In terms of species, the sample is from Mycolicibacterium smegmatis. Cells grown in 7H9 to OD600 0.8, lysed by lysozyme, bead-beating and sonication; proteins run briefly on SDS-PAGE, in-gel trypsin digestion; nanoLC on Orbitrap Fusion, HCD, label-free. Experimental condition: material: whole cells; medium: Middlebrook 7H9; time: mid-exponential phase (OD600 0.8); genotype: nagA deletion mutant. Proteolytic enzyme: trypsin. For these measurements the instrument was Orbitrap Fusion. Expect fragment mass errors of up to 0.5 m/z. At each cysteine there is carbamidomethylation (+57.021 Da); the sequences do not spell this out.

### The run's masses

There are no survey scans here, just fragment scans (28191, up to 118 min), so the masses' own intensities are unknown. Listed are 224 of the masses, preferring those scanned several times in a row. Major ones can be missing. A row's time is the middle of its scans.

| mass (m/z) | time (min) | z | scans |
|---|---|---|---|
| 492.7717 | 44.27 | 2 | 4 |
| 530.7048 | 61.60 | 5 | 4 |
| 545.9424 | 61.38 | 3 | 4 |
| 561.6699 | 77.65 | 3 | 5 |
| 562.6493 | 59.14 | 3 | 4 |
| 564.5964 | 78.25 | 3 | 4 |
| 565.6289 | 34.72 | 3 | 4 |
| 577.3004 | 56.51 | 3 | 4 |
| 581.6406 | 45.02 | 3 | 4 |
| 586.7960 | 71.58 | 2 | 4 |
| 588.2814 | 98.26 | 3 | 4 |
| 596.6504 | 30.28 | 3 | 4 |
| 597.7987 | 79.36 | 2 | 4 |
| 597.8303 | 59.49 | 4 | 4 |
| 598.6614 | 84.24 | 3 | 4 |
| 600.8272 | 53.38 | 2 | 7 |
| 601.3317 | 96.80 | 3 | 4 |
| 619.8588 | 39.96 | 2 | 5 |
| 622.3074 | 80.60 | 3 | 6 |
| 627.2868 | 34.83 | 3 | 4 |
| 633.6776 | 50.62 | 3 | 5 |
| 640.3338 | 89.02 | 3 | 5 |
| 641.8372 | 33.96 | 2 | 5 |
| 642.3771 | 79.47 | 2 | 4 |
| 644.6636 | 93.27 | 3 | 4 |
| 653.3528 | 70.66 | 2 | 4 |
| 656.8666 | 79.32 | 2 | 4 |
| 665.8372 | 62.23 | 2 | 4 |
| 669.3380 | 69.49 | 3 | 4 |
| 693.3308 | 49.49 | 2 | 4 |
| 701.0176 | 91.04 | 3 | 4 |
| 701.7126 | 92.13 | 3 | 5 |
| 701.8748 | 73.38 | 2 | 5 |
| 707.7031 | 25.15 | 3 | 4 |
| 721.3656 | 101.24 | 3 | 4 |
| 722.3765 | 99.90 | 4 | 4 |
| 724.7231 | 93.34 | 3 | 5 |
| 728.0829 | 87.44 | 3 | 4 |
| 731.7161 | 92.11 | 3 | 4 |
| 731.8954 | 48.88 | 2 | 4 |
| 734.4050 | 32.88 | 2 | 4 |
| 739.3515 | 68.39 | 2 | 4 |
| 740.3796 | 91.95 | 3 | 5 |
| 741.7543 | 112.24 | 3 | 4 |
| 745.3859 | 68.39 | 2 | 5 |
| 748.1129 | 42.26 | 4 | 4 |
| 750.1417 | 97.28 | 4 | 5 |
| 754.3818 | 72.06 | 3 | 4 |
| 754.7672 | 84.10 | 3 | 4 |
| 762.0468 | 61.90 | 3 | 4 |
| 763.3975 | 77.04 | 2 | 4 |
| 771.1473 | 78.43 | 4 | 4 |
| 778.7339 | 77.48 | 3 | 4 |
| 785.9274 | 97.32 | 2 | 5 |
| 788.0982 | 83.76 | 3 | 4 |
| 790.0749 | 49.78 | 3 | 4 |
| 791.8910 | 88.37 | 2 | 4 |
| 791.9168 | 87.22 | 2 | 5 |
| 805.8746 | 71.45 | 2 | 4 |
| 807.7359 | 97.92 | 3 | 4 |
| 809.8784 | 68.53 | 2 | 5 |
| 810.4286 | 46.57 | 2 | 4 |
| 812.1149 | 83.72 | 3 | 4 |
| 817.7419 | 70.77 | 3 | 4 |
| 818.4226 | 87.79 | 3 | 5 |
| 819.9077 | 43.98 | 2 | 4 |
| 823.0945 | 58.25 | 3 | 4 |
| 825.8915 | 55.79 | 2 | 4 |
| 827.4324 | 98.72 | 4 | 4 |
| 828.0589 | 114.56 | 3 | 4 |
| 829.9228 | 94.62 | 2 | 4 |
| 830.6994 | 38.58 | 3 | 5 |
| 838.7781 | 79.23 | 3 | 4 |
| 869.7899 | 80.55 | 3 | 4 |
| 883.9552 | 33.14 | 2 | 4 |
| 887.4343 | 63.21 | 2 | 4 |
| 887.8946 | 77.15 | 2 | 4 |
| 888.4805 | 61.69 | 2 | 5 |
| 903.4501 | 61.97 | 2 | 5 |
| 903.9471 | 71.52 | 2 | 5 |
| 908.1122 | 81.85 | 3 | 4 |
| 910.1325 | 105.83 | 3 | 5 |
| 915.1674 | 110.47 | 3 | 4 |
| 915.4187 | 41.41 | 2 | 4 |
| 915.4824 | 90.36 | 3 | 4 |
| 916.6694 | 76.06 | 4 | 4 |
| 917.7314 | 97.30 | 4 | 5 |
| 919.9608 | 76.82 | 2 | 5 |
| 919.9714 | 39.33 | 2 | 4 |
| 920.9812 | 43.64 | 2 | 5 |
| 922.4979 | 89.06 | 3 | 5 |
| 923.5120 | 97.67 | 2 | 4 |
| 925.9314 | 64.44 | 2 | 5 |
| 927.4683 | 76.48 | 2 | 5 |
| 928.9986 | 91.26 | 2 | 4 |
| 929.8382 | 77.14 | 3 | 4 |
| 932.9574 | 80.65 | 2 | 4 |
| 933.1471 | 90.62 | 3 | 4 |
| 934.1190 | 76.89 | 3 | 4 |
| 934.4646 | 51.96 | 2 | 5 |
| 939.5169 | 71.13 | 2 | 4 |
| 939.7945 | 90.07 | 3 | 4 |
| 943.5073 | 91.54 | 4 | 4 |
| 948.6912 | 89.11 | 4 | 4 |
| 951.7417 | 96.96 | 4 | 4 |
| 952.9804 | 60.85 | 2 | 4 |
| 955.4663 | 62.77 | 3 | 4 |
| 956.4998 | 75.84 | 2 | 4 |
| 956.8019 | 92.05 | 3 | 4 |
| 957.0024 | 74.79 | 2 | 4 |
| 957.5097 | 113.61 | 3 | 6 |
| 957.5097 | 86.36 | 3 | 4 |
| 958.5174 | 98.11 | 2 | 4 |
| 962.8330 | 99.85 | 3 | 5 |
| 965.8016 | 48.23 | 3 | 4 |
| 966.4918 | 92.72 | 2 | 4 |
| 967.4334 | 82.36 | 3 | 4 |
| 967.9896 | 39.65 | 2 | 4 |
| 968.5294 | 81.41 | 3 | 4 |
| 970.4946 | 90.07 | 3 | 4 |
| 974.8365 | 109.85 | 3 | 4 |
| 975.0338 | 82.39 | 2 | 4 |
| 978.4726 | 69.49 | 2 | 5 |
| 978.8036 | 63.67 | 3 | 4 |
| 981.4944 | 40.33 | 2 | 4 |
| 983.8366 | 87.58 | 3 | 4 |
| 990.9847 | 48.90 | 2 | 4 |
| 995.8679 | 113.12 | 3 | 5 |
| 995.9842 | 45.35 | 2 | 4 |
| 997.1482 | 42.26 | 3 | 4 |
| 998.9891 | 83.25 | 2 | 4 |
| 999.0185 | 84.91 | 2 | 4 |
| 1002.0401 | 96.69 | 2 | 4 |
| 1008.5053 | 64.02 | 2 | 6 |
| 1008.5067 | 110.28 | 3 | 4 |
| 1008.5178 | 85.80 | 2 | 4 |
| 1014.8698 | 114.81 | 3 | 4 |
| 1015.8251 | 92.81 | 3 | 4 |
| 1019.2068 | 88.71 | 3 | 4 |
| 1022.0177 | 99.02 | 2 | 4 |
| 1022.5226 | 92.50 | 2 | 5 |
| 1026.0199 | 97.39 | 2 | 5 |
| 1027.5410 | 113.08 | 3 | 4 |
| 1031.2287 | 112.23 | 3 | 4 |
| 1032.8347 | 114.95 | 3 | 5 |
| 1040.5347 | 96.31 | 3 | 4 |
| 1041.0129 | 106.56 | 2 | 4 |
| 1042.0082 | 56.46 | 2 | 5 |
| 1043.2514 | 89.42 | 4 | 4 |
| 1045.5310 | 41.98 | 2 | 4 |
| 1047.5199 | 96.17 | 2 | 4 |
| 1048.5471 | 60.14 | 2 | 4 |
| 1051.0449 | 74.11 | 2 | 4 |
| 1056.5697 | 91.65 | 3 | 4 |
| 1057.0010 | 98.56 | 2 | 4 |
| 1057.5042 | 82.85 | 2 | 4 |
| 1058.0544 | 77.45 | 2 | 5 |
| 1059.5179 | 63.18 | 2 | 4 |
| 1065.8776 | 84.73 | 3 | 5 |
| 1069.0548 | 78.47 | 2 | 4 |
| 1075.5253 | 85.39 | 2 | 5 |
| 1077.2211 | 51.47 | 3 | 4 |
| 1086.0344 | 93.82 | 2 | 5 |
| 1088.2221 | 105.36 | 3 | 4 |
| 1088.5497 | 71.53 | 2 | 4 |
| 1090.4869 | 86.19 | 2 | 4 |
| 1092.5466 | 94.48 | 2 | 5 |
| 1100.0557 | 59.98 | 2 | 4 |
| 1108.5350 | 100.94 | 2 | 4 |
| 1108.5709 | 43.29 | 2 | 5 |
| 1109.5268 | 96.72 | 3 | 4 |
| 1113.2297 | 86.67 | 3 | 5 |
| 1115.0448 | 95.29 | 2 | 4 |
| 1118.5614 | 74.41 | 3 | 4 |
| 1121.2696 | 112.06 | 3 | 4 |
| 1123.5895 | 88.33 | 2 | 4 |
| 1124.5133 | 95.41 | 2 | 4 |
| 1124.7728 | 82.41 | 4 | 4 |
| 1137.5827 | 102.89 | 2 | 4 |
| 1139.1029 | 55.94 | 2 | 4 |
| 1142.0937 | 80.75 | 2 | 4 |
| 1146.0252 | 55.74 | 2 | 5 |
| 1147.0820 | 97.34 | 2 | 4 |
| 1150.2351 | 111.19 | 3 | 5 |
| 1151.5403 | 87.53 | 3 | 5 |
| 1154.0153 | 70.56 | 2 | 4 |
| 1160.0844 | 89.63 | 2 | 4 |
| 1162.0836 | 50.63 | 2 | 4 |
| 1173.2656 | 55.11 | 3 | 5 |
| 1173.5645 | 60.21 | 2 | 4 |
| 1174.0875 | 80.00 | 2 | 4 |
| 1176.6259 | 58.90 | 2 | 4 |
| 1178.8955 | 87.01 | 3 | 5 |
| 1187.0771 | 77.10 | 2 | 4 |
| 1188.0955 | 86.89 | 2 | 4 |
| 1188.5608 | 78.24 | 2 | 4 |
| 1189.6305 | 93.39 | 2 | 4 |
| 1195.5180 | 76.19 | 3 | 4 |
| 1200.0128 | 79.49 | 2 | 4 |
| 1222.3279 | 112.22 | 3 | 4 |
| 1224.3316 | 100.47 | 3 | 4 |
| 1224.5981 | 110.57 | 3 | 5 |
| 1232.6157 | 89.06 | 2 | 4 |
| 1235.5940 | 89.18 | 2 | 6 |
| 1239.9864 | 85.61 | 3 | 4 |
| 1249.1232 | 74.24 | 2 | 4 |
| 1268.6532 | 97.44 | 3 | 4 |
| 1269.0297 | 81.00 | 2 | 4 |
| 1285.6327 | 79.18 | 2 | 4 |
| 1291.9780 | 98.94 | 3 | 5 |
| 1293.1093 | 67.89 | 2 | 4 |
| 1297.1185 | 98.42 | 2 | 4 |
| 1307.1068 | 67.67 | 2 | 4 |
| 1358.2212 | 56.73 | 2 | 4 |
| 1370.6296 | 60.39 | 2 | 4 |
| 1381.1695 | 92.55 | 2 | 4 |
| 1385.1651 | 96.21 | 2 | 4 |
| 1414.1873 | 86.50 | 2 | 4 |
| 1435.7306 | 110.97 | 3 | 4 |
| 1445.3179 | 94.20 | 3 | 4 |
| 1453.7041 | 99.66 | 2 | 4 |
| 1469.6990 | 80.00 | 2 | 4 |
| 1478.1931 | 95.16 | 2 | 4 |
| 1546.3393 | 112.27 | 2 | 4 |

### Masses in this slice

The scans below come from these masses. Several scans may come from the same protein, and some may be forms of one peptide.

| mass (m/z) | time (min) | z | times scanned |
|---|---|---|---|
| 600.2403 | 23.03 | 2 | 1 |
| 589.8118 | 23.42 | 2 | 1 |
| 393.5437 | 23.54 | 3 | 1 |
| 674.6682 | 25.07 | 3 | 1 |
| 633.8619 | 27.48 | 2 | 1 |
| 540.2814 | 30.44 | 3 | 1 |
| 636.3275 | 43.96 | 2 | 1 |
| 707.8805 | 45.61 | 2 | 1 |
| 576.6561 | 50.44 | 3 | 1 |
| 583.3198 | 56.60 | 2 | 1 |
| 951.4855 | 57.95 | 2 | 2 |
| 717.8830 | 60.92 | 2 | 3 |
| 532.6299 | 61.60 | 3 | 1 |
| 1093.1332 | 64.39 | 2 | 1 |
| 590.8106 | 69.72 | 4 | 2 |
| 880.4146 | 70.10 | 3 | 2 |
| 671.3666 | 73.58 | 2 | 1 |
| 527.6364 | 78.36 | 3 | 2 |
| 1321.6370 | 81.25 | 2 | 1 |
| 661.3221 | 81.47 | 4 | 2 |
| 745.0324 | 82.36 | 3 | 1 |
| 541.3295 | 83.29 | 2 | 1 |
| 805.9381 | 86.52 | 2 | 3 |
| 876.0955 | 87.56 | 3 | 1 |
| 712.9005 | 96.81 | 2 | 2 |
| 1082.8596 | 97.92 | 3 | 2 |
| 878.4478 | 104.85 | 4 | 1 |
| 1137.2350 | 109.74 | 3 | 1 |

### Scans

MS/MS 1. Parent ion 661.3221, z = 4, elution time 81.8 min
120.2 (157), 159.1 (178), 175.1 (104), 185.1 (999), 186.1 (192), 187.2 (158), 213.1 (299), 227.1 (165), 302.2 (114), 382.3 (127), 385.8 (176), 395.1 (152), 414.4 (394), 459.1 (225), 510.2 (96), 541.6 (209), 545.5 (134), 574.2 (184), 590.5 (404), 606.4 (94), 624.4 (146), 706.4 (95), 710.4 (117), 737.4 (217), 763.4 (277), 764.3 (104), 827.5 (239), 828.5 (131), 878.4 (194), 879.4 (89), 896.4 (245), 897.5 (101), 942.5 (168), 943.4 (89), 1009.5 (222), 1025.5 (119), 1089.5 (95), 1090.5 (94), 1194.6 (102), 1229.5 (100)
Peak labels:
ion	m/z
y1 +R	175.1
y3 +HM(ox)	459.1
y4 +D	574.2
y6 2+ +PV	385.8
y7 +G	827.5
y7 2+	414.4
y8 +D	942.5
y9 +F	1089.5
y9 2+	545.5
y18 3+	710.4
b2 +IV	213.1
a2	185.1
immonium F	120.2
y7 13C	828.5
y8 13C	943.4
Proposed sequence: IVSVDLHTDQIQGFFDGPVDHM(ox)R
Estimated probability: 0.90
Lower-ranked matches: none close
Source protein: Ribose-phosphate pyrophosphokinase (prs, I7FK71)

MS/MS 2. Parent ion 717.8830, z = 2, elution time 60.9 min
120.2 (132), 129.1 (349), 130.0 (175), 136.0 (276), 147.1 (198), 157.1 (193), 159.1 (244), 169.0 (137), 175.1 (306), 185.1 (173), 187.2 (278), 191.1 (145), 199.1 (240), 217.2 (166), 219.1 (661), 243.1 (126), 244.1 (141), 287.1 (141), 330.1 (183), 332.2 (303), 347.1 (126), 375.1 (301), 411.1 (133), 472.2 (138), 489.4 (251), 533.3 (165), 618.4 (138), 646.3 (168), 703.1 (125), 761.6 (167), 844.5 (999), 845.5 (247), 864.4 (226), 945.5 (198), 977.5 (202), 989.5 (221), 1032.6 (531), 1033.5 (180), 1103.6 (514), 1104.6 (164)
Peak labels:
ion	m/z
y1 +R	175.1
y3 +AT	347.1
y6 +SLA	618.4
y8 +PE	844.5
y9 +T	945.5
y10 +S	1032.6
y11 +A	1103.6
b2 +FA	219.1
b3 +I	332.2
y1-H2O	157.1
a2	191.1
a10	989.5
y8 13C	845.5
y10 13C	1033.5
y11 13C	1104.6
Proposed sequence: FAIASTPESLAATR
Estimated probability: 0.99
Lower-ranked matches: none close
Source protein: 2-hydroxy-6-ketonona-2,4-dienedioic acid hydrolase (MSMEG_6037, A0R523)

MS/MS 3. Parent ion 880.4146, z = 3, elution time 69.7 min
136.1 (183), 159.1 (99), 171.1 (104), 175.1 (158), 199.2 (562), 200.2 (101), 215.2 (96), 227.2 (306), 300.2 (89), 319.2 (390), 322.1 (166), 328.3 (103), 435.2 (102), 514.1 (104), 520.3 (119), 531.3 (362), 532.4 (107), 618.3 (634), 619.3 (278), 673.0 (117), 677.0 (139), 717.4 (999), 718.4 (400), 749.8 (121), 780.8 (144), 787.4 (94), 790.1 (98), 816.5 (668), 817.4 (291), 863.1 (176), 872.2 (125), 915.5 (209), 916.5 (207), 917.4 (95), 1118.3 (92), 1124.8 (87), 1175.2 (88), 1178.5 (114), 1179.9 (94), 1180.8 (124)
Peak labels:
ion	m/z
y1 +R	175.1
y3 +SG	319.2
y5 +PD	531.3
y6 +S	618.3
y7 +V	717.4
y8 +V	816.5
y9 +V	915.5
b2 +LL	227.2
b3 +T	328.3
b15 2+	863.1
y2-NH3	215.2
y5-NH3	514.1
a2	199.2
a3	300.2
immonium Y	136.1
y5 13C	532.4
y6 13C	619.3
y8 13C	817.4
Proposed sequence: LLTGYIGEHYADEDM(ox)VVVSPDSGR
Estimated probability: 0.90
Lower-ranked matches: none close
Source protein: Ribose-phosphate pyrophosphokinase (prs, I7FK71)

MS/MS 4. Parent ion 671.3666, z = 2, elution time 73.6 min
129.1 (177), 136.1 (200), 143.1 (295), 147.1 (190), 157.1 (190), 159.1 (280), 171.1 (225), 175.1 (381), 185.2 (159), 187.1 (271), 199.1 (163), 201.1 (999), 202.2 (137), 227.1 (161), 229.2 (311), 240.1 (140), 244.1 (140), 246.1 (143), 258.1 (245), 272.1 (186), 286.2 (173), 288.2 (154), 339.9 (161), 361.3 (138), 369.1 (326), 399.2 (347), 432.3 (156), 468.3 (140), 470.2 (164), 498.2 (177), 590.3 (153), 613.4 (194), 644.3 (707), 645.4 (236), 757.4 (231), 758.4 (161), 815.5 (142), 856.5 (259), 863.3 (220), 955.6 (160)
Peak labels:
ion	m/z
y1 +K	147.1
y2 +V	246.1
y3 +D	361.3
y4 +A	432.3
y6 +PD	644.3
y7 +L	757.4
y8 +V	856.5
y9 +V	955.6
b2 +DI	229.2
b3 +G	286.2
y1-H2O	129.1
b4-H2O	369.1
b5-H2O	468.3
a2	201.1
a3	258.1
y6 13C	645.4
Proposed sequence: DIGTVVLPDADVK
Estimated probability: 0.99
Lower-ranked matches: none close
Source protein: Cytidylate kinase (cmk, A0QYQ0)

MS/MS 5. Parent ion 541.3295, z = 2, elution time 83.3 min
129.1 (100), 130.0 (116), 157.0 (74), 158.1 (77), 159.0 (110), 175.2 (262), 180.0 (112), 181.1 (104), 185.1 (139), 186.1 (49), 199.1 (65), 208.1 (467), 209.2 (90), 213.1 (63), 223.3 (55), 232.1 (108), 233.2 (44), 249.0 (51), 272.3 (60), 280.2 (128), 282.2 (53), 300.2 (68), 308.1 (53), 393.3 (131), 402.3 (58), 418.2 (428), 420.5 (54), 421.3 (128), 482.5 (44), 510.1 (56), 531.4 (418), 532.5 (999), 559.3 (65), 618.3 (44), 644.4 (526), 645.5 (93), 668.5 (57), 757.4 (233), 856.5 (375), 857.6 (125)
Peak labels:
ion	m/z
y1 +R	175.2
y2 +G	232.1
y3 +W	418.2
y4 +I	531.4
y5 +L	644.4
y6 +L	757.4
y7 +V	856.5
y1-H2O	157.0
y1-NH3	158.1
b2-H2O	208.1
b3-NH3	308.1
b4-NH3	421.3
precursor-H2O 2+	532.5
immonium W	159.0
y5 13C	645.5
y7 13C	857.6
Proposed sequence: QPVLLIWGR
Estimated probability: 0.99
Lower-ranked matches: none close
Source protein: 2-hydroxy-6-ketonona-2,4-dienedioic acid hydrolase (MSMEG_6037, A0R523)

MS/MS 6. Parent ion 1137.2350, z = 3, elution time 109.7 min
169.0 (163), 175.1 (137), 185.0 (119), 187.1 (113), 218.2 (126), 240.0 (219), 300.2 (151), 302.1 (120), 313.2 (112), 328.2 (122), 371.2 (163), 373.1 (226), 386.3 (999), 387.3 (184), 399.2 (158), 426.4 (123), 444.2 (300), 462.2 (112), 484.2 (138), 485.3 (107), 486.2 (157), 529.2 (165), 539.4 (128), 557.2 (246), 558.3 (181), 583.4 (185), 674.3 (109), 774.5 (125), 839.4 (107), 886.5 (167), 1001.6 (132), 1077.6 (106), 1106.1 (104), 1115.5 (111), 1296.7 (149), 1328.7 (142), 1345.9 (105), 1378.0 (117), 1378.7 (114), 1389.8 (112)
Peak labels:
ion	m/z
y1 +R	175.1
y7	674.3
y9 +LV	886.5
y10 +D	1001.6
y26 2+	1378.0
b4	373.1
b5 +A	444.2
b6 +L	557.2
b10 2+	486.2
y5-H2O	484.2
b3-H2O	240.0
a6	529.2
Proposed sequence: AADDALVVDTSDM(ox)DQAQVIAHLLDLVTAQAGAR
Estimated probability: 0.90
Lower-ranked matches: none close
Source protein: Cytidylate kinase (cmk, A0QYQ0)

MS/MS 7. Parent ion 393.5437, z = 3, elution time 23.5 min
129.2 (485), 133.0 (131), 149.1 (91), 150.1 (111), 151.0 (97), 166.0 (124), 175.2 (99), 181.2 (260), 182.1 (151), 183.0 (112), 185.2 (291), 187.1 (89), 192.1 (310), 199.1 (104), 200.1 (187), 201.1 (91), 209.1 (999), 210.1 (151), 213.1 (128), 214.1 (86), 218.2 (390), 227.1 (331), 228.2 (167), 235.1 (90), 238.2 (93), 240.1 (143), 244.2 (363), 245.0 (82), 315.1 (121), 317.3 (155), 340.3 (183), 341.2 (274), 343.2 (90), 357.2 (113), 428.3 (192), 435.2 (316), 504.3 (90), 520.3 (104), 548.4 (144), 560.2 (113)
Peak labels:
ion	m/z
y2 +AK	218.2
y3 +V	317.3
b2 +AH	209.1
b4 +PE	435.2
b5 +L	548.4
y1-H2O	129.2
y4-NH3 or y8-H2O 2+	428.3
Proposed sequence: AHPELADQVAK
Estimated probability: 0.99
Lower-ranked matches: none close
Source protein: Ribose-phosphate pyrophosphokinase (prs, I7FK71)

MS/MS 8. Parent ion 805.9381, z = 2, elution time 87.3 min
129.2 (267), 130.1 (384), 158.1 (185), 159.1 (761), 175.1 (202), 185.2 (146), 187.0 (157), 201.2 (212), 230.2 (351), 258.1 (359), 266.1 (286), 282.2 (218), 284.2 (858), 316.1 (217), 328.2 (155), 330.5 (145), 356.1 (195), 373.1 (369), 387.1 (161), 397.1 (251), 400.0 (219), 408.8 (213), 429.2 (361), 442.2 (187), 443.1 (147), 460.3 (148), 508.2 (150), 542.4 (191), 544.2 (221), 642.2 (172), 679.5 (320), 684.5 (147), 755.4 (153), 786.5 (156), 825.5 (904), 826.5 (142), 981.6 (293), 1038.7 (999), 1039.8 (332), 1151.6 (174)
Peak labels:
ion	m/z
y2 +HK	284.2
y3 +I	397.1
y4 +F	544.2
y7 +PLA	825.5
y9 +GV	981.6
y10 +G	1038.7
y11 +L	1151.6
b2 +WA	258.1
b3 +D	373.1
b4 +S	460.3
b8	786.5
y1-H2O	129.2
y2-H2O	266.1
b4-H2O	442.2
a2	230.2
y7 13C	826.5
y10 13C	1039.8
Proposed sequence: WADSLGGVPLAFIHK
Estimated probability: 0.99
Lower-ranked matches: none close
Source protein: Ribose-phosphate pyrophosphokinase (prs, I7FK71)

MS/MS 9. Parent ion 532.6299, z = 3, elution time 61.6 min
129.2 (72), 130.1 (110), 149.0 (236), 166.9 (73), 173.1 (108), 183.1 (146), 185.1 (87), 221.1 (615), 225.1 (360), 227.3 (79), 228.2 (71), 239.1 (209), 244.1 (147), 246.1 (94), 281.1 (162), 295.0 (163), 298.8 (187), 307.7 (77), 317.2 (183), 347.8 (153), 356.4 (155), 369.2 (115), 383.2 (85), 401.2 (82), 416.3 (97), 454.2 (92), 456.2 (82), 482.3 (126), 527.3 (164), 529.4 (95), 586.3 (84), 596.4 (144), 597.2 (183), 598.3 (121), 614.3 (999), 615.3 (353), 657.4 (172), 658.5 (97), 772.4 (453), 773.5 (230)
Peak labels:
ion	m/z
y2 +VK	246.1
y3 +A	317.2
y4 +V	416.3
y5 +L	529.4
y7 +GA	657.4
y8 +D	772.4
b3 +EDR	401.2
b5 +VN	614.3
b5 2+	307.7
b6 2+ +P	356.4
y1-H2O	129.2
y1-NH3	130.1
b2-H2O	227.3
b3-H2O	383.2
b4-H2O	482.3
b5-H2O	596.4
b5-NH3	597.2
a5	586.3
b5 13C	615.3
y7 13C	658.5
y8 13C	773.5
Proposed sequence: EDRVNPLDGALVAVK
Estimated probability: 0.99
Lower-ranked matches: none close
Source protein: 2-hydroxy-6-ketonona-2,4-dienedioic acid hydrolase (MSMEG_6037, A0R523)

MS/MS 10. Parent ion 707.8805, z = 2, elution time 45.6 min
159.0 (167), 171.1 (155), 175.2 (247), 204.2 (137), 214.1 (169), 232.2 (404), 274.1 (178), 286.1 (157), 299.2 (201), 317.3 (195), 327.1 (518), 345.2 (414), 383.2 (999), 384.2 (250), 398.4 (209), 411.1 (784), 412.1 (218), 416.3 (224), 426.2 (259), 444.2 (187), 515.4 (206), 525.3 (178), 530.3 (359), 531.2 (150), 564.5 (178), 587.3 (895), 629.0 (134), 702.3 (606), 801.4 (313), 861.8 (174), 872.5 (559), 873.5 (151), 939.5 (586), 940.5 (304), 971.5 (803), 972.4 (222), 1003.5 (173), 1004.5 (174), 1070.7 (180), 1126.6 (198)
Peak labels:
ion	m/z
y2 +GK	204.2
y6	530.3
y7 +G	587.3
y8 +D	702.3
y9 +V	801.4
y10 +A	872.5
y11 +V	971.5
y12 +V	1070.7
b3 +SGS	232.2
b4 +L	345.2
b5 +V	444.2
b3-H2O	214.1
b4-H2O	327.1
b5-H2O	426.2
b6-H2O	525.3
a4	317.3
a5	416.3
a6	515.4
y6 13C	531.2
y10 13C	873.5
y11 13C	972.4
Proposed sequence: SGSLVVAVDGPAGTGK
Estimated probability: 0.99
Lower-ranked matches: none close
Source protein: Cytidylate kinase (cmk, A0QYQ0)

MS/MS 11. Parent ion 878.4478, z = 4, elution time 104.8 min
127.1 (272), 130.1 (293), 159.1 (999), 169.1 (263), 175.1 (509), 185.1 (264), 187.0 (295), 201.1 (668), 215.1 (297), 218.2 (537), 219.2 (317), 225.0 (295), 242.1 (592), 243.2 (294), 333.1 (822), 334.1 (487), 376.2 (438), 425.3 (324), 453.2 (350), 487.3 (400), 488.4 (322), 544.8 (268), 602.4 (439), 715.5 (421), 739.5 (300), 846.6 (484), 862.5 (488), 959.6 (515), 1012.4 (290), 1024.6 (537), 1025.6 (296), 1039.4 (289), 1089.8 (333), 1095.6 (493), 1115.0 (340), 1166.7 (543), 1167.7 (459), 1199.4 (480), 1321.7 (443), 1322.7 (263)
Peak labels:
ion	m/z
y1 +R	175.1
y4 +ALK	487.3
y5 +D	602.4
y6 +I	715.5
y7 +M(ox)	862.5
y9 2+ +LI	544.8
y18 2+	1115.0
b2 +GC	218.2
b3 +D	333.1
immonium W	159.1
Proposed sequence: GCDAFVLQSHPAPLNQWLMEQLIM(ox)IDALKR
Estimated probability: 0.50
Lower-ranked matches: GCDAFVLQSHPAPLNQWLM(ox)EQLIMIDALKR (0.40)
The fragments leave the site open.
Source protein: Ribose-phosphate pyrophosphokinase (prs, I7FK71)

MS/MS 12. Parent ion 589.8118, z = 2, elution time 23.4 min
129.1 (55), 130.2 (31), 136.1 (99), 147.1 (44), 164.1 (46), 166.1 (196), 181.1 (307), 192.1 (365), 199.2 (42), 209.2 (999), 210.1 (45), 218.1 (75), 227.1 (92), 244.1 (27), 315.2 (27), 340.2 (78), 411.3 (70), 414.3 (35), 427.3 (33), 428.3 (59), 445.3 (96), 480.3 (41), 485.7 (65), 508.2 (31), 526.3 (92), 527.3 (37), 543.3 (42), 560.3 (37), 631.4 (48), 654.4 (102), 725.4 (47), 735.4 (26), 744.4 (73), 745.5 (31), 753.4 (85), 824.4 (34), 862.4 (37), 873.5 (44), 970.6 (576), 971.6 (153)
Peak labels:
ion	m/z
y1 +K	147.1
y2 +A	218.1
y4 +QV	445.3
y5 +D	560.3
y6 +A	631.4
y7 +L	744.4
y8 +E	873.5
y9 +P	970.6
b2 +AH	209.2
b8	862.4
y1-H2O	129.1
y4-H2O	427.3
y5-NH3	543.3
a2	181.1
y7 13C	745.5
y9 13C	971.6
Proposed sequence: AHPELADQVAK
Estimated probability: 0.99
Lower-ranked matches: none close
Source protein: Ribose-phosphate pyrophosphokinase (prs, I7FK71)

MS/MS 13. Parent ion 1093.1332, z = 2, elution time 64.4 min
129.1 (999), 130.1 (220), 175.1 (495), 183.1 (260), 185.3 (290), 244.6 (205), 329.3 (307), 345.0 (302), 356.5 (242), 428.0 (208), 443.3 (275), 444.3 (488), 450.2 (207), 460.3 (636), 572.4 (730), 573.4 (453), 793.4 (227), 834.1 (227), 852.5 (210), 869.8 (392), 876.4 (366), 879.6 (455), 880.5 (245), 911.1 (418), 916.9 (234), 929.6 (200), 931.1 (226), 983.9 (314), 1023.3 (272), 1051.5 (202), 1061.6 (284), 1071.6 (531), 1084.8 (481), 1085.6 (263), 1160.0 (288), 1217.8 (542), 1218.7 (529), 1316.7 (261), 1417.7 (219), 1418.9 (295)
Peak labels:
ion	m/z
y1 +R	175.1
y4 +PTS	460.3
y5 +I	573.4
y11	1217.8
y12 +V	1316.7
y13 +T	1417.7
b3 +KVT	329.3
b4 +D	444.3
b5 +K	572.4
b8 +PVT	869.8
y4-NH3	443.3
b8-NH3	852.5
Proposed sequence: KVTDKPVTVSFTPVLIPTSR
Estimated probability: 0.99
Lower-ranked matches: none close
Source protein: N-acetyl-gamma-glutamyl-phosphate reductase (argC, I7GAG8)

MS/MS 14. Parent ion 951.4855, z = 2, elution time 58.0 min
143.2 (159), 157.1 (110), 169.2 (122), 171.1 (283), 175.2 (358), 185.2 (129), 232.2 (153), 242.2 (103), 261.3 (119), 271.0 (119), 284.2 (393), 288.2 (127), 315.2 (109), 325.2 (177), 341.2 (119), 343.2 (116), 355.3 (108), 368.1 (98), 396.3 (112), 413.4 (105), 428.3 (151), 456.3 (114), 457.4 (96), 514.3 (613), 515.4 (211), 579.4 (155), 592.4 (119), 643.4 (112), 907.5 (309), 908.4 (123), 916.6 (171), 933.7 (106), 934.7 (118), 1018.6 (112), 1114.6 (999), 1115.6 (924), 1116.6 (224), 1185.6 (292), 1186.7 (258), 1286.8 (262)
Peak labels:
ion	m/z
y1 +R	175.2
y2 +I	288.2
y4 +PE	514.3
y5 +E	643.4
y8 +TAT	916.6
y10 +PT	1114.6
y11 +A	1185.6
y12 +T	1286.8
b2 +GI	171.1
b3 +L	284.2
b4 +A	355.3
b5 +T	456.3
y1-H2O	157.1
a2	143.2
a5	428.3
y4 13C	515.4
y11 13C	1186.7
Proposed sequence: GILATCTAPTTATEPEIR
Estimated probability: 0.99
Lower-ranked matches: none close
Source protein: N-acetyl-gamma-glutamyl-phosphate reductase (argC, I7GAG8)

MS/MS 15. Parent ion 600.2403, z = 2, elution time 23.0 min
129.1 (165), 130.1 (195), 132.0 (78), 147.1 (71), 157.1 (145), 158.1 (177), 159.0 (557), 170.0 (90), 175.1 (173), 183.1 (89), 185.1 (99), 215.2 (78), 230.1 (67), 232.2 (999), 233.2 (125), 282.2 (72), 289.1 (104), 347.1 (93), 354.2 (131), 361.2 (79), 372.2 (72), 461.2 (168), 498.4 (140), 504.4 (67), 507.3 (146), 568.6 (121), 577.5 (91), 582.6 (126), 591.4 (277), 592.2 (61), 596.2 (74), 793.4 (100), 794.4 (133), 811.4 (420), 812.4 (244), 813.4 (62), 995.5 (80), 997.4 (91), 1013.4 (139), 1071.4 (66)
Peak labels: no ion series assigned
Proposed sequence: no reliable match

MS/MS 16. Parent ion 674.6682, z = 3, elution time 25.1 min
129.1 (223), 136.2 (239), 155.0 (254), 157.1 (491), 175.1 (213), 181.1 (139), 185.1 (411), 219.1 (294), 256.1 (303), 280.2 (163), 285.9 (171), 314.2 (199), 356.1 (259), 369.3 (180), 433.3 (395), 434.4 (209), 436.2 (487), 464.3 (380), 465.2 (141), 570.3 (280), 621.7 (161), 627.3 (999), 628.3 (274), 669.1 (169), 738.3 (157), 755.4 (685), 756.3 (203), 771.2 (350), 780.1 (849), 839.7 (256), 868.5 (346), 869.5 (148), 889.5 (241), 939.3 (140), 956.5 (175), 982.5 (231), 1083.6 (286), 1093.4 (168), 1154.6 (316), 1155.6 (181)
Peak labels:
ion	m/z
y1 +R	175.1
y4 +SGN	433.3
y5 +H	570.3
y5 2+	285.9
y6 +G	627.3
y6 2+	314.2
y7 +Q	755.4
y9 +NL	982.5
y10 +T	1083.6
y12 2+ +SA	621.7
y15 2+ +PGY	780.1
b2 +AL	185.1
b3 +A	256.1
b5 +AH	464.3
y7-NH3	738.3
y1-H2O or a2	157.1
y8 or b9	868.5
y11 or b12	1154.6
precursor-H2O 3+	669.1
immonium Y	136.2
b5 13C	465.2
y6 13C	628.3
y7 13C	756.3
Proposed sequence: ALAAHPGYSATNLQGHSGNR
Estimated probability: 0.99
Lower-ranked matches: none close
Source protein: Retinol dehydrogenase 13 (MSMEG_5430, A0R3D1)

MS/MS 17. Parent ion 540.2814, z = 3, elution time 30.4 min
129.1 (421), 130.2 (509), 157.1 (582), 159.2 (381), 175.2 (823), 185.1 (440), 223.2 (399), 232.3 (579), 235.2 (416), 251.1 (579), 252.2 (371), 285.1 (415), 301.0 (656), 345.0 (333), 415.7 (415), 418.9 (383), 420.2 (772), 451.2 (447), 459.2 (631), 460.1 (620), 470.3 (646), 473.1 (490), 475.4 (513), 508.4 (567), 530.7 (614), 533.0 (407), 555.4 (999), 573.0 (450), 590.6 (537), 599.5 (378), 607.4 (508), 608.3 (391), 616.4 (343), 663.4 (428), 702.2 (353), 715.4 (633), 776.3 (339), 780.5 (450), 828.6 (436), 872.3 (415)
Peak labels:
ion	m/z
y1 +R	175.2
y2 +G	232.3
y6	702.2
y7 2+ +H	420.2
y9 2+ +PQ	533.0
y10 2+ +D	590.6
b5	555.4
b7 +PQ	780.5
b8 2+ +H	459.2
a2	159.2
Proposed sequence: VSRPDPQHLELDGR
Estimated probability: 0.99
Lower-ranked matches: none close
Source protein: DoxX family protein (MSMEI_5659, I7GFR8)

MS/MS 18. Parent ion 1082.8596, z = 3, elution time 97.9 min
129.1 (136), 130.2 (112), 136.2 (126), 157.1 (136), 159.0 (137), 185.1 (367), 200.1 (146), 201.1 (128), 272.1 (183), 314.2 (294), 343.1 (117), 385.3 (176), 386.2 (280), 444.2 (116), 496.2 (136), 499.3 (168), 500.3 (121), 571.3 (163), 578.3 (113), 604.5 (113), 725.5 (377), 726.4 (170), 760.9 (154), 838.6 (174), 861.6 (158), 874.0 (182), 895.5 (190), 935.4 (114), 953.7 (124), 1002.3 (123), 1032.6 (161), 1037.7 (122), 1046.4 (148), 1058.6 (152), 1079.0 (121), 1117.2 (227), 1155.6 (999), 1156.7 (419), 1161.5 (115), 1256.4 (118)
Peak labels:
ion	m/z
y4	386.2
y5 +L	499.3
y7 +PE	725.5
y8 +L	838.6
y9 +G	895.5
y10 +Y	1058.6
y11 +P	1155.6
y21 2+	1117.2
b2 +LA	185.1
b3 +E	314.2
b4 +A	385.3
b6 +AD	571.3
b10	1161.5
b19 2+	1046.4
y3-NH3	272.1
b19-H2O 2+	1037.7
y1-H2O or a2	157.1
immonium Y	136.2
immonium W	159.0
y7 13C	726.4
y11 13C	1156.7
Proposed sequence: LAEAADWEKFYGSAHAGTWPYGLPELPGGR
Estimated probability: 0.99
Lower-ranked matches: none close
Source protein: N-acetyl-gamma-glutamyl-phosphate reductase (argC, I7GAG8)

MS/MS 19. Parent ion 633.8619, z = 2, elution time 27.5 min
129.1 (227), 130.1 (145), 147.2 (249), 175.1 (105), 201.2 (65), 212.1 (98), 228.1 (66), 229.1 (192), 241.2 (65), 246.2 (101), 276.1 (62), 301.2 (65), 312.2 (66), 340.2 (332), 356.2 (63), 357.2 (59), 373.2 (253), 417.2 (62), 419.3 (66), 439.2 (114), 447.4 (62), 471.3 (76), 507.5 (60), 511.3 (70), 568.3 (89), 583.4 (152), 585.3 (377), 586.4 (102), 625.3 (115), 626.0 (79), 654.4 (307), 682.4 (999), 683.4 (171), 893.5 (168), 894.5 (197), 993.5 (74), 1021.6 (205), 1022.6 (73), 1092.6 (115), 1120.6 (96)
Peak labels:
ion	m/z
y1 +K	147.2
y2 +V	246.2
y5 +PNQ	585.3
y8 +PLV	894.5
b3 +TRD	373.2
b6 +PLV	682.4
b8 +PN	893.5
b8 2+	447.4
b9 +Q	1021.6
b9 2+	511.3
b10 +V	1120.6
y1-H2O	129.1
y2-H2O	228.1
y2-NH3	229.1
y4-NH3	471.3
y5-NH3	568.3
b2-NH3	241.2
a6	654.4
a9	993.5
a10	1092.6
b5 or y10 2+	583.4
y5 13C	586.4
b6 13C	683.4
b9 13C	1022.6
Proposed sequence: TRDPLVPNQVK
Estimated probability: 0.99
Lower-ranked matches: none close
Source protein: Ribose-phosphate pyrophosphokinase (prs, I7FK71)

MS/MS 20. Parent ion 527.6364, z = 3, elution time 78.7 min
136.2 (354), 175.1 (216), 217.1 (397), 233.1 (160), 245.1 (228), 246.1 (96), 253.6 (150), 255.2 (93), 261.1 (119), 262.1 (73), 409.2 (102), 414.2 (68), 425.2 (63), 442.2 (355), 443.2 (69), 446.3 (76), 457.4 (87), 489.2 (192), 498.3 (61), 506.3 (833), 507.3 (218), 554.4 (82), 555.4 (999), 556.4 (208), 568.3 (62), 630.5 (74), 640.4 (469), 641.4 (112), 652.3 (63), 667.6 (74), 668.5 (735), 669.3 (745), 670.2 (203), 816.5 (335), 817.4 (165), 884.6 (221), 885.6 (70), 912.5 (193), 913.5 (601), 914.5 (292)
Peak labels:
ion	m/z
y1 +R	175.1
y4 +PYA	506.3
y4 2+	253.6
y5 +Y	669.3
y6 +F	816.5
y7 +P	913.5
y7 2+	457.4
b4	442.2
b5 +I	555.4
b8 +LPF	912.5
y4-NH3	489.2
y5-NH3	652.3
b4-NH3	425.2
y3 or y6 2+	409.2
b6 or b11 2+	668.5
immonium Y	136.2
b4 13C	443.2
y4 13C	507.3
b5 13C	556.4
y5 13C	670.2
y6 13C	817.4
y7 13C	914.5
Proposed sequence: RITAILPFYPYAR
Estimated probability: 0.99
Lower-ranked matches: none close
Source protein: Ribose-phosphate pyrophosphokinase (prs, I7FK71)

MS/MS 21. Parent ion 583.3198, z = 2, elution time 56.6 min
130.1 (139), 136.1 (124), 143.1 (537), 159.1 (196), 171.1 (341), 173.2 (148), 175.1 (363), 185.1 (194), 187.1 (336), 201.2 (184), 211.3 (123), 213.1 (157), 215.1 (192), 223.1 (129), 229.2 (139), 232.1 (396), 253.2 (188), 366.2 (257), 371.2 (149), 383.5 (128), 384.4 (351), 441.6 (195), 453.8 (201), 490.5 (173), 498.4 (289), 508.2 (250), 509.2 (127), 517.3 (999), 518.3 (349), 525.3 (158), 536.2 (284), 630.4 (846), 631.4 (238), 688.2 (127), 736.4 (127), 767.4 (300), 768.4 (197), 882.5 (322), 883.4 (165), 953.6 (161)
Peak labels:
ion	m/z
y1 +R	175.1
y2 +G	232.1
y5 +GVE	517.3
y6 +L	630.4
y7 +H	767.4
y7 2+	384.4
y8 +D	882.5
y8 2+	441.6
y9 2+ +L	498.4
b2 +GL	171.1
b5 +LDH	536.2
y2-NH3	215.1
a2	143.1
a4	371.2
a5	508.2
y5 13C	518.3
y8 13C	883.4
Proposed sequence: GLLDHLGVEGR
Estimated probability: 0.99
Lower-ranked matches: none close
Source protein: 2-hydroxy-6-ketonona-2,4-dienedioic acid hydrolase (MSMEG_6037, A0R523)

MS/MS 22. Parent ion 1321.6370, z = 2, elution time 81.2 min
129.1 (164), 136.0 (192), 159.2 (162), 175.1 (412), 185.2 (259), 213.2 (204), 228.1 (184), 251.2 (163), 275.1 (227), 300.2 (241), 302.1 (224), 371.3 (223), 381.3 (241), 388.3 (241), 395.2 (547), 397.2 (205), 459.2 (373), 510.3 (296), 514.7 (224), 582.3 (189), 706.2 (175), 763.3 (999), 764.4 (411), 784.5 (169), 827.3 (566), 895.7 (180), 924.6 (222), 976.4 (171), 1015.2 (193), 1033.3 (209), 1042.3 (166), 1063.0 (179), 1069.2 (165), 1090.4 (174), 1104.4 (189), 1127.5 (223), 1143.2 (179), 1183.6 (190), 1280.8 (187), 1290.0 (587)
The same neutral mass as scan 1, in a different charge state. Shared peaks include scan 1's b2, y1, y3 and y7.
Peak labels:
ion	m/z
y1 +R	175.1
y3 +HM(ox)	459.2
y7	827.3
b2 +IV	213.2
b3 +S	300.2
b4-H2O	381.3
b10-H2O	1090.4
a2	185.2
a4	371.3
Proposed sequence: IVSVDLHTDQIQGFFDGPVDHM(ox)R
Estimated probability: 0.90
Lower-ranked matches: none close
Source protein: Ribose-phosphate pyrophosphokinase (prs, I7FK71)

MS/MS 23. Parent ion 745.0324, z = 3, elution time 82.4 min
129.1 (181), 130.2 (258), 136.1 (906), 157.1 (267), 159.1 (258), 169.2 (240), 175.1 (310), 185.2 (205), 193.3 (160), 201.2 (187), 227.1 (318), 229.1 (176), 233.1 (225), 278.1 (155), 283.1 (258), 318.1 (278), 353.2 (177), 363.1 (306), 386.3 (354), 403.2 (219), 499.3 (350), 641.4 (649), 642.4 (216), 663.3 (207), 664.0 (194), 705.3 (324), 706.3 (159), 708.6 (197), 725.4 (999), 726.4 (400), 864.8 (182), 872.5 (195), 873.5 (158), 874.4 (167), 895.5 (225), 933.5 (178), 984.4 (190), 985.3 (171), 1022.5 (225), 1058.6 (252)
Compared with scan 18, this peptide measures about 1013.48 Da lighter. The peaks in common include that scan's y4, y5, y7, y9 and y10.
Peak labels:
ion	m/z
y1 +R	175.1
y4 +PGG	386.3
y5 +L	499.3
y7 +PE	725.4
y7 2+	363.1
y9 +GL	895.5
y10 +Y	1058.6
y18 2+	933.5
b6	663.3
y1-H2O	157.1
b9-H2O	874.4
a2	283.1
immonium Y	136.1
immonium W	159.1
y7 13C	726.4
Proposed sequence: FYGSAHAGTWPYGLPELPGGR
Estimated probability: 0.90
Lower-ranked matches: none close
Source protein: N-acetyl-gamma-glutamyl-phosphate reductase (argC, I7GAG8)

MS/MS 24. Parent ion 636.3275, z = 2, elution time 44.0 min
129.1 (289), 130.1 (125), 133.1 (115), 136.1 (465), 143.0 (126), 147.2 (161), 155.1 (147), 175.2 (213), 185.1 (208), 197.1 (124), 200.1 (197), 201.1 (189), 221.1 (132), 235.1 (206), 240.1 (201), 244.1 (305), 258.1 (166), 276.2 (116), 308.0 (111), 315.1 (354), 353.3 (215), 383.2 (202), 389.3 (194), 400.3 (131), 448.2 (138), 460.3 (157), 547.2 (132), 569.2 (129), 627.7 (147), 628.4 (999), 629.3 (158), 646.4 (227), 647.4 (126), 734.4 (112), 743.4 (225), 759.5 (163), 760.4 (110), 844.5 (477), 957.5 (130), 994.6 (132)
Peak labels:
ion	m/z
y1 +K	147.2
y2 +E	276.2
y3 +I	389.3
y4 +A	460.3
y6 +PA	628.4
y7 +D	743.4
y8 +T	844.5
y9 +L	957.5
b2 +AG	129.1
b3 +A	200.1
b4 +D	315.1
y2-H2O	258.1
a5	400.3
y6 13C	629.3
Proposed sequence: AGADLTDPAAIEK
Estimated probability: 0.99
Lower-ranked matches: none close
Source protein: Cytidylate kinase (cmk, A0QYQ0)

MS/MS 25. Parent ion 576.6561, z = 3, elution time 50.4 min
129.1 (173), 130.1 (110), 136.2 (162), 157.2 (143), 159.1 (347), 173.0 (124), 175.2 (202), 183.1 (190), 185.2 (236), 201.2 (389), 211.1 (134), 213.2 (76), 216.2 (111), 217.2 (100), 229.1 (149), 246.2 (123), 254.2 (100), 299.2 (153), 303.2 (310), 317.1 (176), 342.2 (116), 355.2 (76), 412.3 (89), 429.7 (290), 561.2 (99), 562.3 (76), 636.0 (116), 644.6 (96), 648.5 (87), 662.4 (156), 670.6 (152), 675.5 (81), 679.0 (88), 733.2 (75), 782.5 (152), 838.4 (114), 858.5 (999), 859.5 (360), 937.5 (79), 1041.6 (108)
Peak labels:
ion	m/z
y1 +R	175.2
y2 +K	303.2
y5 +TED	648.5
y7 +PI	858.5
y7 2+	429.7
y11 2+	644.6
b2 +EV	229.1
b3 +I	342.2
y1-H2O	157.2
b2-H2O	211.1
a2	201.2
y7 13C	859.5
Proposed sequence: EVIVTNTLPITEDKR
Estimated probability: 0.99
Lower-ranked matches: none close
Source protein: Ribose-phosphate pyrophosphokinase (prs, I7FK71)

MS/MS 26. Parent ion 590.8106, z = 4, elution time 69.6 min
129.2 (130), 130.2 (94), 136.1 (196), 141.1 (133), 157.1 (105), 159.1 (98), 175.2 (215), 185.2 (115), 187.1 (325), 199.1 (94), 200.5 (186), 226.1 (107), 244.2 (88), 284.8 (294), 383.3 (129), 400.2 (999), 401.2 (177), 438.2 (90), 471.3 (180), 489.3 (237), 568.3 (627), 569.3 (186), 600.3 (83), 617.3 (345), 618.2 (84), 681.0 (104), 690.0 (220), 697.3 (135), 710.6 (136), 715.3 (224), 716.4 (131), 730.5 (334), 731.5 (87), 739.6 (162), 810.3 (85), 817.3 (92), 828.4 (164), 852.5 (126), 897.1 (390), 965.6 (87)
Peak labels:
ion	m/z
y1 +R	175.2
y3 +PQ	400.2
y4 +A	471.3
y5 +P	568.3
y5 2+	284.8
y14 2+	710.6
b4 2+	187.1
b7 +KDV	715.3
b8 +I	828.4
b14 2+	690.0
b15 2+ +V	739.6
b18 2+ +LSD	897.1
y1-H2O	157.1
y3-NH3	383.3
b7-H2O	697.3
b8-H2O	810.3
b15-H2O 2+	730.5
y3 13C	401.2
y5 13C	569.3
b7 13C	716.4
Proposed sequence: EDGAKDVIIAATHGVLSDPAPQR
Estimated probability: 0.90
Lower-ranked matches: none close
Source protein: Ribose-phosphate pyrophosphokinase (prs, I7FK71)

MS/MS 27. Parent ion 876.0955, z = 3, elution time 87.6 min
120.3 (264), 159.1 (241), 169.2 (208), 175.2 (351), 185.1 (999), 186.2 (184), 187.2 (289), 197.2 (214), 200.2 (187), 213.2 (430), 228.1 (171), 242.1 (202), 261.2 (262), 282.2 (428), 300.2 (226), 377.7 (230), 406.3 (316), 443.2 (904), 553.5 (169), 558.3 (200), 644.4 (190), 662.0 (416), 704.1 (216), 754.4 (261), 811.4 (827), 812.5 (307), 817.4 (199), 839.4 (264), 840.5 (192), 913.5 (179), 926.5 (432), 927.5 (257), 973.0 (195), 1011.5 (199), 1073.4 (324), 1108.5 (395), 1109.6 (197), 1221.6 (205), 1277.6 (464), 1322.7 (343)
Relative to scan 1, the neutral mass is about 15.99 Da lighter. The peaks in common include scan 1's b2 and y1. Shifted by that mass, divided by the ion's charge: that scan's y3 to 443.2, y4 to 558.3, y6 2+ to 377.7, y7 to 811.4, y7 2+ to 406.3.
Peak labels:
ion	m/z
y1 +R	175.2
y3 +HM	443.2
y4 +D	558.3
y6 +PV	754.4
y6 2+	377.7
y7 +G	811.4
y7 2+	406.3
y8 +D	926.5
y9 +F	1073.4
y11 +GF	1277.6
b2 +IV	213.2
b3 +S	300.2
b4 2+ +V	200.2
b10	1108.5
b11 +I	1221.6
b13 2+ +QG	704.1
b3-H2O	282.2
a2	185.1
immonium F	120.3
y7 13C	812.5
y8 13C	927.5
b10 13C	1109.6
Proposed sequence: IVSVDLHTDQIQGFFDGPVDHMR
Estimated probability: 0.99
Lower-ranked matches: none close
Source protein: Ribose-phosphate pyrophosphokinase (prs, I7FK71)

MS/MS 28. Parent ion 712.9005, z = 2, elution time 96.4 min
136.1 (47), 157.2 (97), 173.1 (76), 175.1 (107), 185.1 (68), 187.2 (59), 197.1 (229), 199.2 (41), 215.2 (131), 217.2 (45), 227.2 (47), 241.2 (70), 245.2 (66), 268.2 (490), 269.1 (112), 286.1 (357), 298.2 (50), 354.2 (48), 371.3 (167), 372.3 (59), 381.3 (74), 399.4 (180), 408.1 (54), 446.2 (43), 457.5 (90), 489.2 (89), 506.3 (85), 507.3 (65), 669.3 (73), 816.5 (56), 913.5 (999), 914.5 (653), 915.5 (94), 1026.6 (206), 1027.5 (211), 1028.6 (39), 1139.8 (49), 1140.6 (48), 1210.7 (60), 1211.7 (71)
Relative to scan 20, the neutral mass is about 156.10 Da lighter. Recurring here: scan 20's y1, y4, y5, y6, y7 and y7 2+. Moved by the same mass: scan 20's b4 to 286.1 (b3 here), b5 to 399.4 (b4 here).
Peak labels:
ion	m/z
y1 +R	175.1
y4 +PYA	506.3
y5 +Y	669.3
y6 +F	816.5
y7 +P	913.5
y7 2+	457.5
y8 +L	1026.6
y9 +I	1139.8
y10 +A	1210.7
b2 +IT	215.2
b3 +A	286.1
b4 +I	399.4
y1-H2O	157.2
y4-NH3	489.2
b2-H2O	197.1
b3-H2O	268.2
b4-H2O	381.3
a2	187.2
a4	371.3
immonium Y	136.1
y7 13C	914.5
Proposed sequence: ITAILPFYPYAR
Estimated probability: 0.99
Lower-ranked matches: none close
Source protein: Ribose-phosphate pyrophosphokinase (prs, I7FK71)

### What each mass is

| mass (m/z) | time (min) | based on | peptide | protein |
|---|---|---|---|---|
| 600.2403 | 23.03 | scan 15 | unassigned | - |
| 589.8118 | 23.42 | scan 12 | AHPELADQVAK | prs |
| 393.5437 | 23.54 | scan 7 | AHPELADQVAK | prs |
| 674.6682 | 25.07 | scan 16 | ALAAHPGYSATNLQGHSGNR | Retinol dehydrogenase 13 (A0R3D1) |
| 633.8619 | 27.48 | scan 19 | TRDPLVPNQVK | prs |
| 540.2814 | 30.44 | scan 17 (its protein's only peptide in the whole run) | VSRPDPQHLELDGR | DoxX family protein (I7GFR8) (rests on one peptide) |
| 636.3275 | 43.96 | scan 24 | AGADLTDPAAIEK | cmk |
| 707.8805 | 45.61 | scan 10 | SGSLVVAVDGPAGTGK | cmk |
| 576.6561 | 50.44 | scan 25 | EVIVTNTLPITEDKR | prs |
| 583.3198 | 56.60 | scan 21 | GLLDHLGVEGR | 2-hydroxy-6-ketonona-2,4-dienedioic acid hydrolase (A0R523) |
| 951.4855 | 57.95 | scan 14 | GILATCTAPTTATEPEIR | argC |
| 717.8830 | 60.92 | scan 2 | FAIASTPESLAATR | 2-hydroxy-6-ketonona-2,4-dienedioic acid hydrolase (A0R523) |
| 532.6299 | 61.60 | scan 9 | EDRVNPLDGALVAVK | 2-hydroxy-6-ketonona-2,4-dienedioic acid hydrolase (A0R523) |
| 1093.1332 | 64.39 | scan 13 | KVTDKPVTVSFTPVLIPTSR | argC |
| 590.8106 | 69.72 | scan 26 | EDGAKDVIIAATHGVLSDPAPQR | prs |
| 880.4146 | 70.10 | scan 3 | LLTGYIGEHYADEDM(ox)VVVSPDSGR | prs |
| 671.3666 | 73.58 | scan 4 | DIGTVVLPDADVK | cmk |
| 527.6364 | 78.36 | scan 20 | RITAILPFYPYAR | prs |
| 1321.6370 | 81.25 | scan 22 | IVSVDLHTDQIQGFFDGPVDHM(ox)R | prs |
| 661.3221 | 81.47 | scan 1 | IVSVDLHTDQIQGFFDGPVDHM(ox)R | prs |
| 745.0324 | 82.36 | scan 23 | FYGSAHAGTWPYGLPELPGGR | argC |
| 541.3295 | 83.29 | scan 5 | QPVLLIWGR | 2-hydroxy-6-ketonona-2,4-dienedioic acid hydrolase (A0R523) |
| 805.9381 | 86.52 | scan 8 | WADSLGGVPLAFIHK | prs |
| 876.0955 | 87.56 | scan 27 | IVSVDLHTDQIQGFFDGPVDHMR | prs |
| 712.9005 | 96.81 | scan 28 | ITAILPFYPYAR | prs |
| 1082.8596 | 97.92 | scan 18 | LAEAADWEKFYGSAHAGTWPYGLPELPGGR | argC |
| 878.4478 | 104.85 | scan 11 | GCDAFVLQSHPAPLNQWLMEQLIM(ox)IDALKR (site uncertain) | prs |
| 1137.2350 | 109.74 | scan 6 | AADDALVVDTSDM(ox)DQAQVIAHLLDLVTAQAGAR | cmk |

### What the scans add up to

- Scans 1, 3, 7, 8, 11, 12, 19, 20, 22, 25, 26, 27 and 28: 10 peptides of Ribose-phosphate pyrophosphokinase (prs, I7FK71). These scans cover residues 19-29, 58-87, 92-104, 132-154, 158-181, 188-213, 248-270 and 278-292 of its 326 residues.
- Scans 2, 5, 9 and 21: 4 peptides of 2-hydroxy-6-ketonona-2,4-dienedioic acid hydrolase (MSMEG_6037, A0R523). These scans cover residues 100-110, 196-209 and 234-257 of its 292 residues.
- Scans 4, 6, 10 and 24: 4 peptides of Cytidylate kinase (cmk, A0QYQ0). These scans cover residues 2-17, 49-61, 132-144 and 195-227 of its 228 residues.
- Scans 13, 14, 18 and 23: 4 peptides of N-acetyl-gamma-glutamyl-phosphate reductase (argC, I7GAG8). These scans cover residues 106-135 and 220-257 of its 343 residues.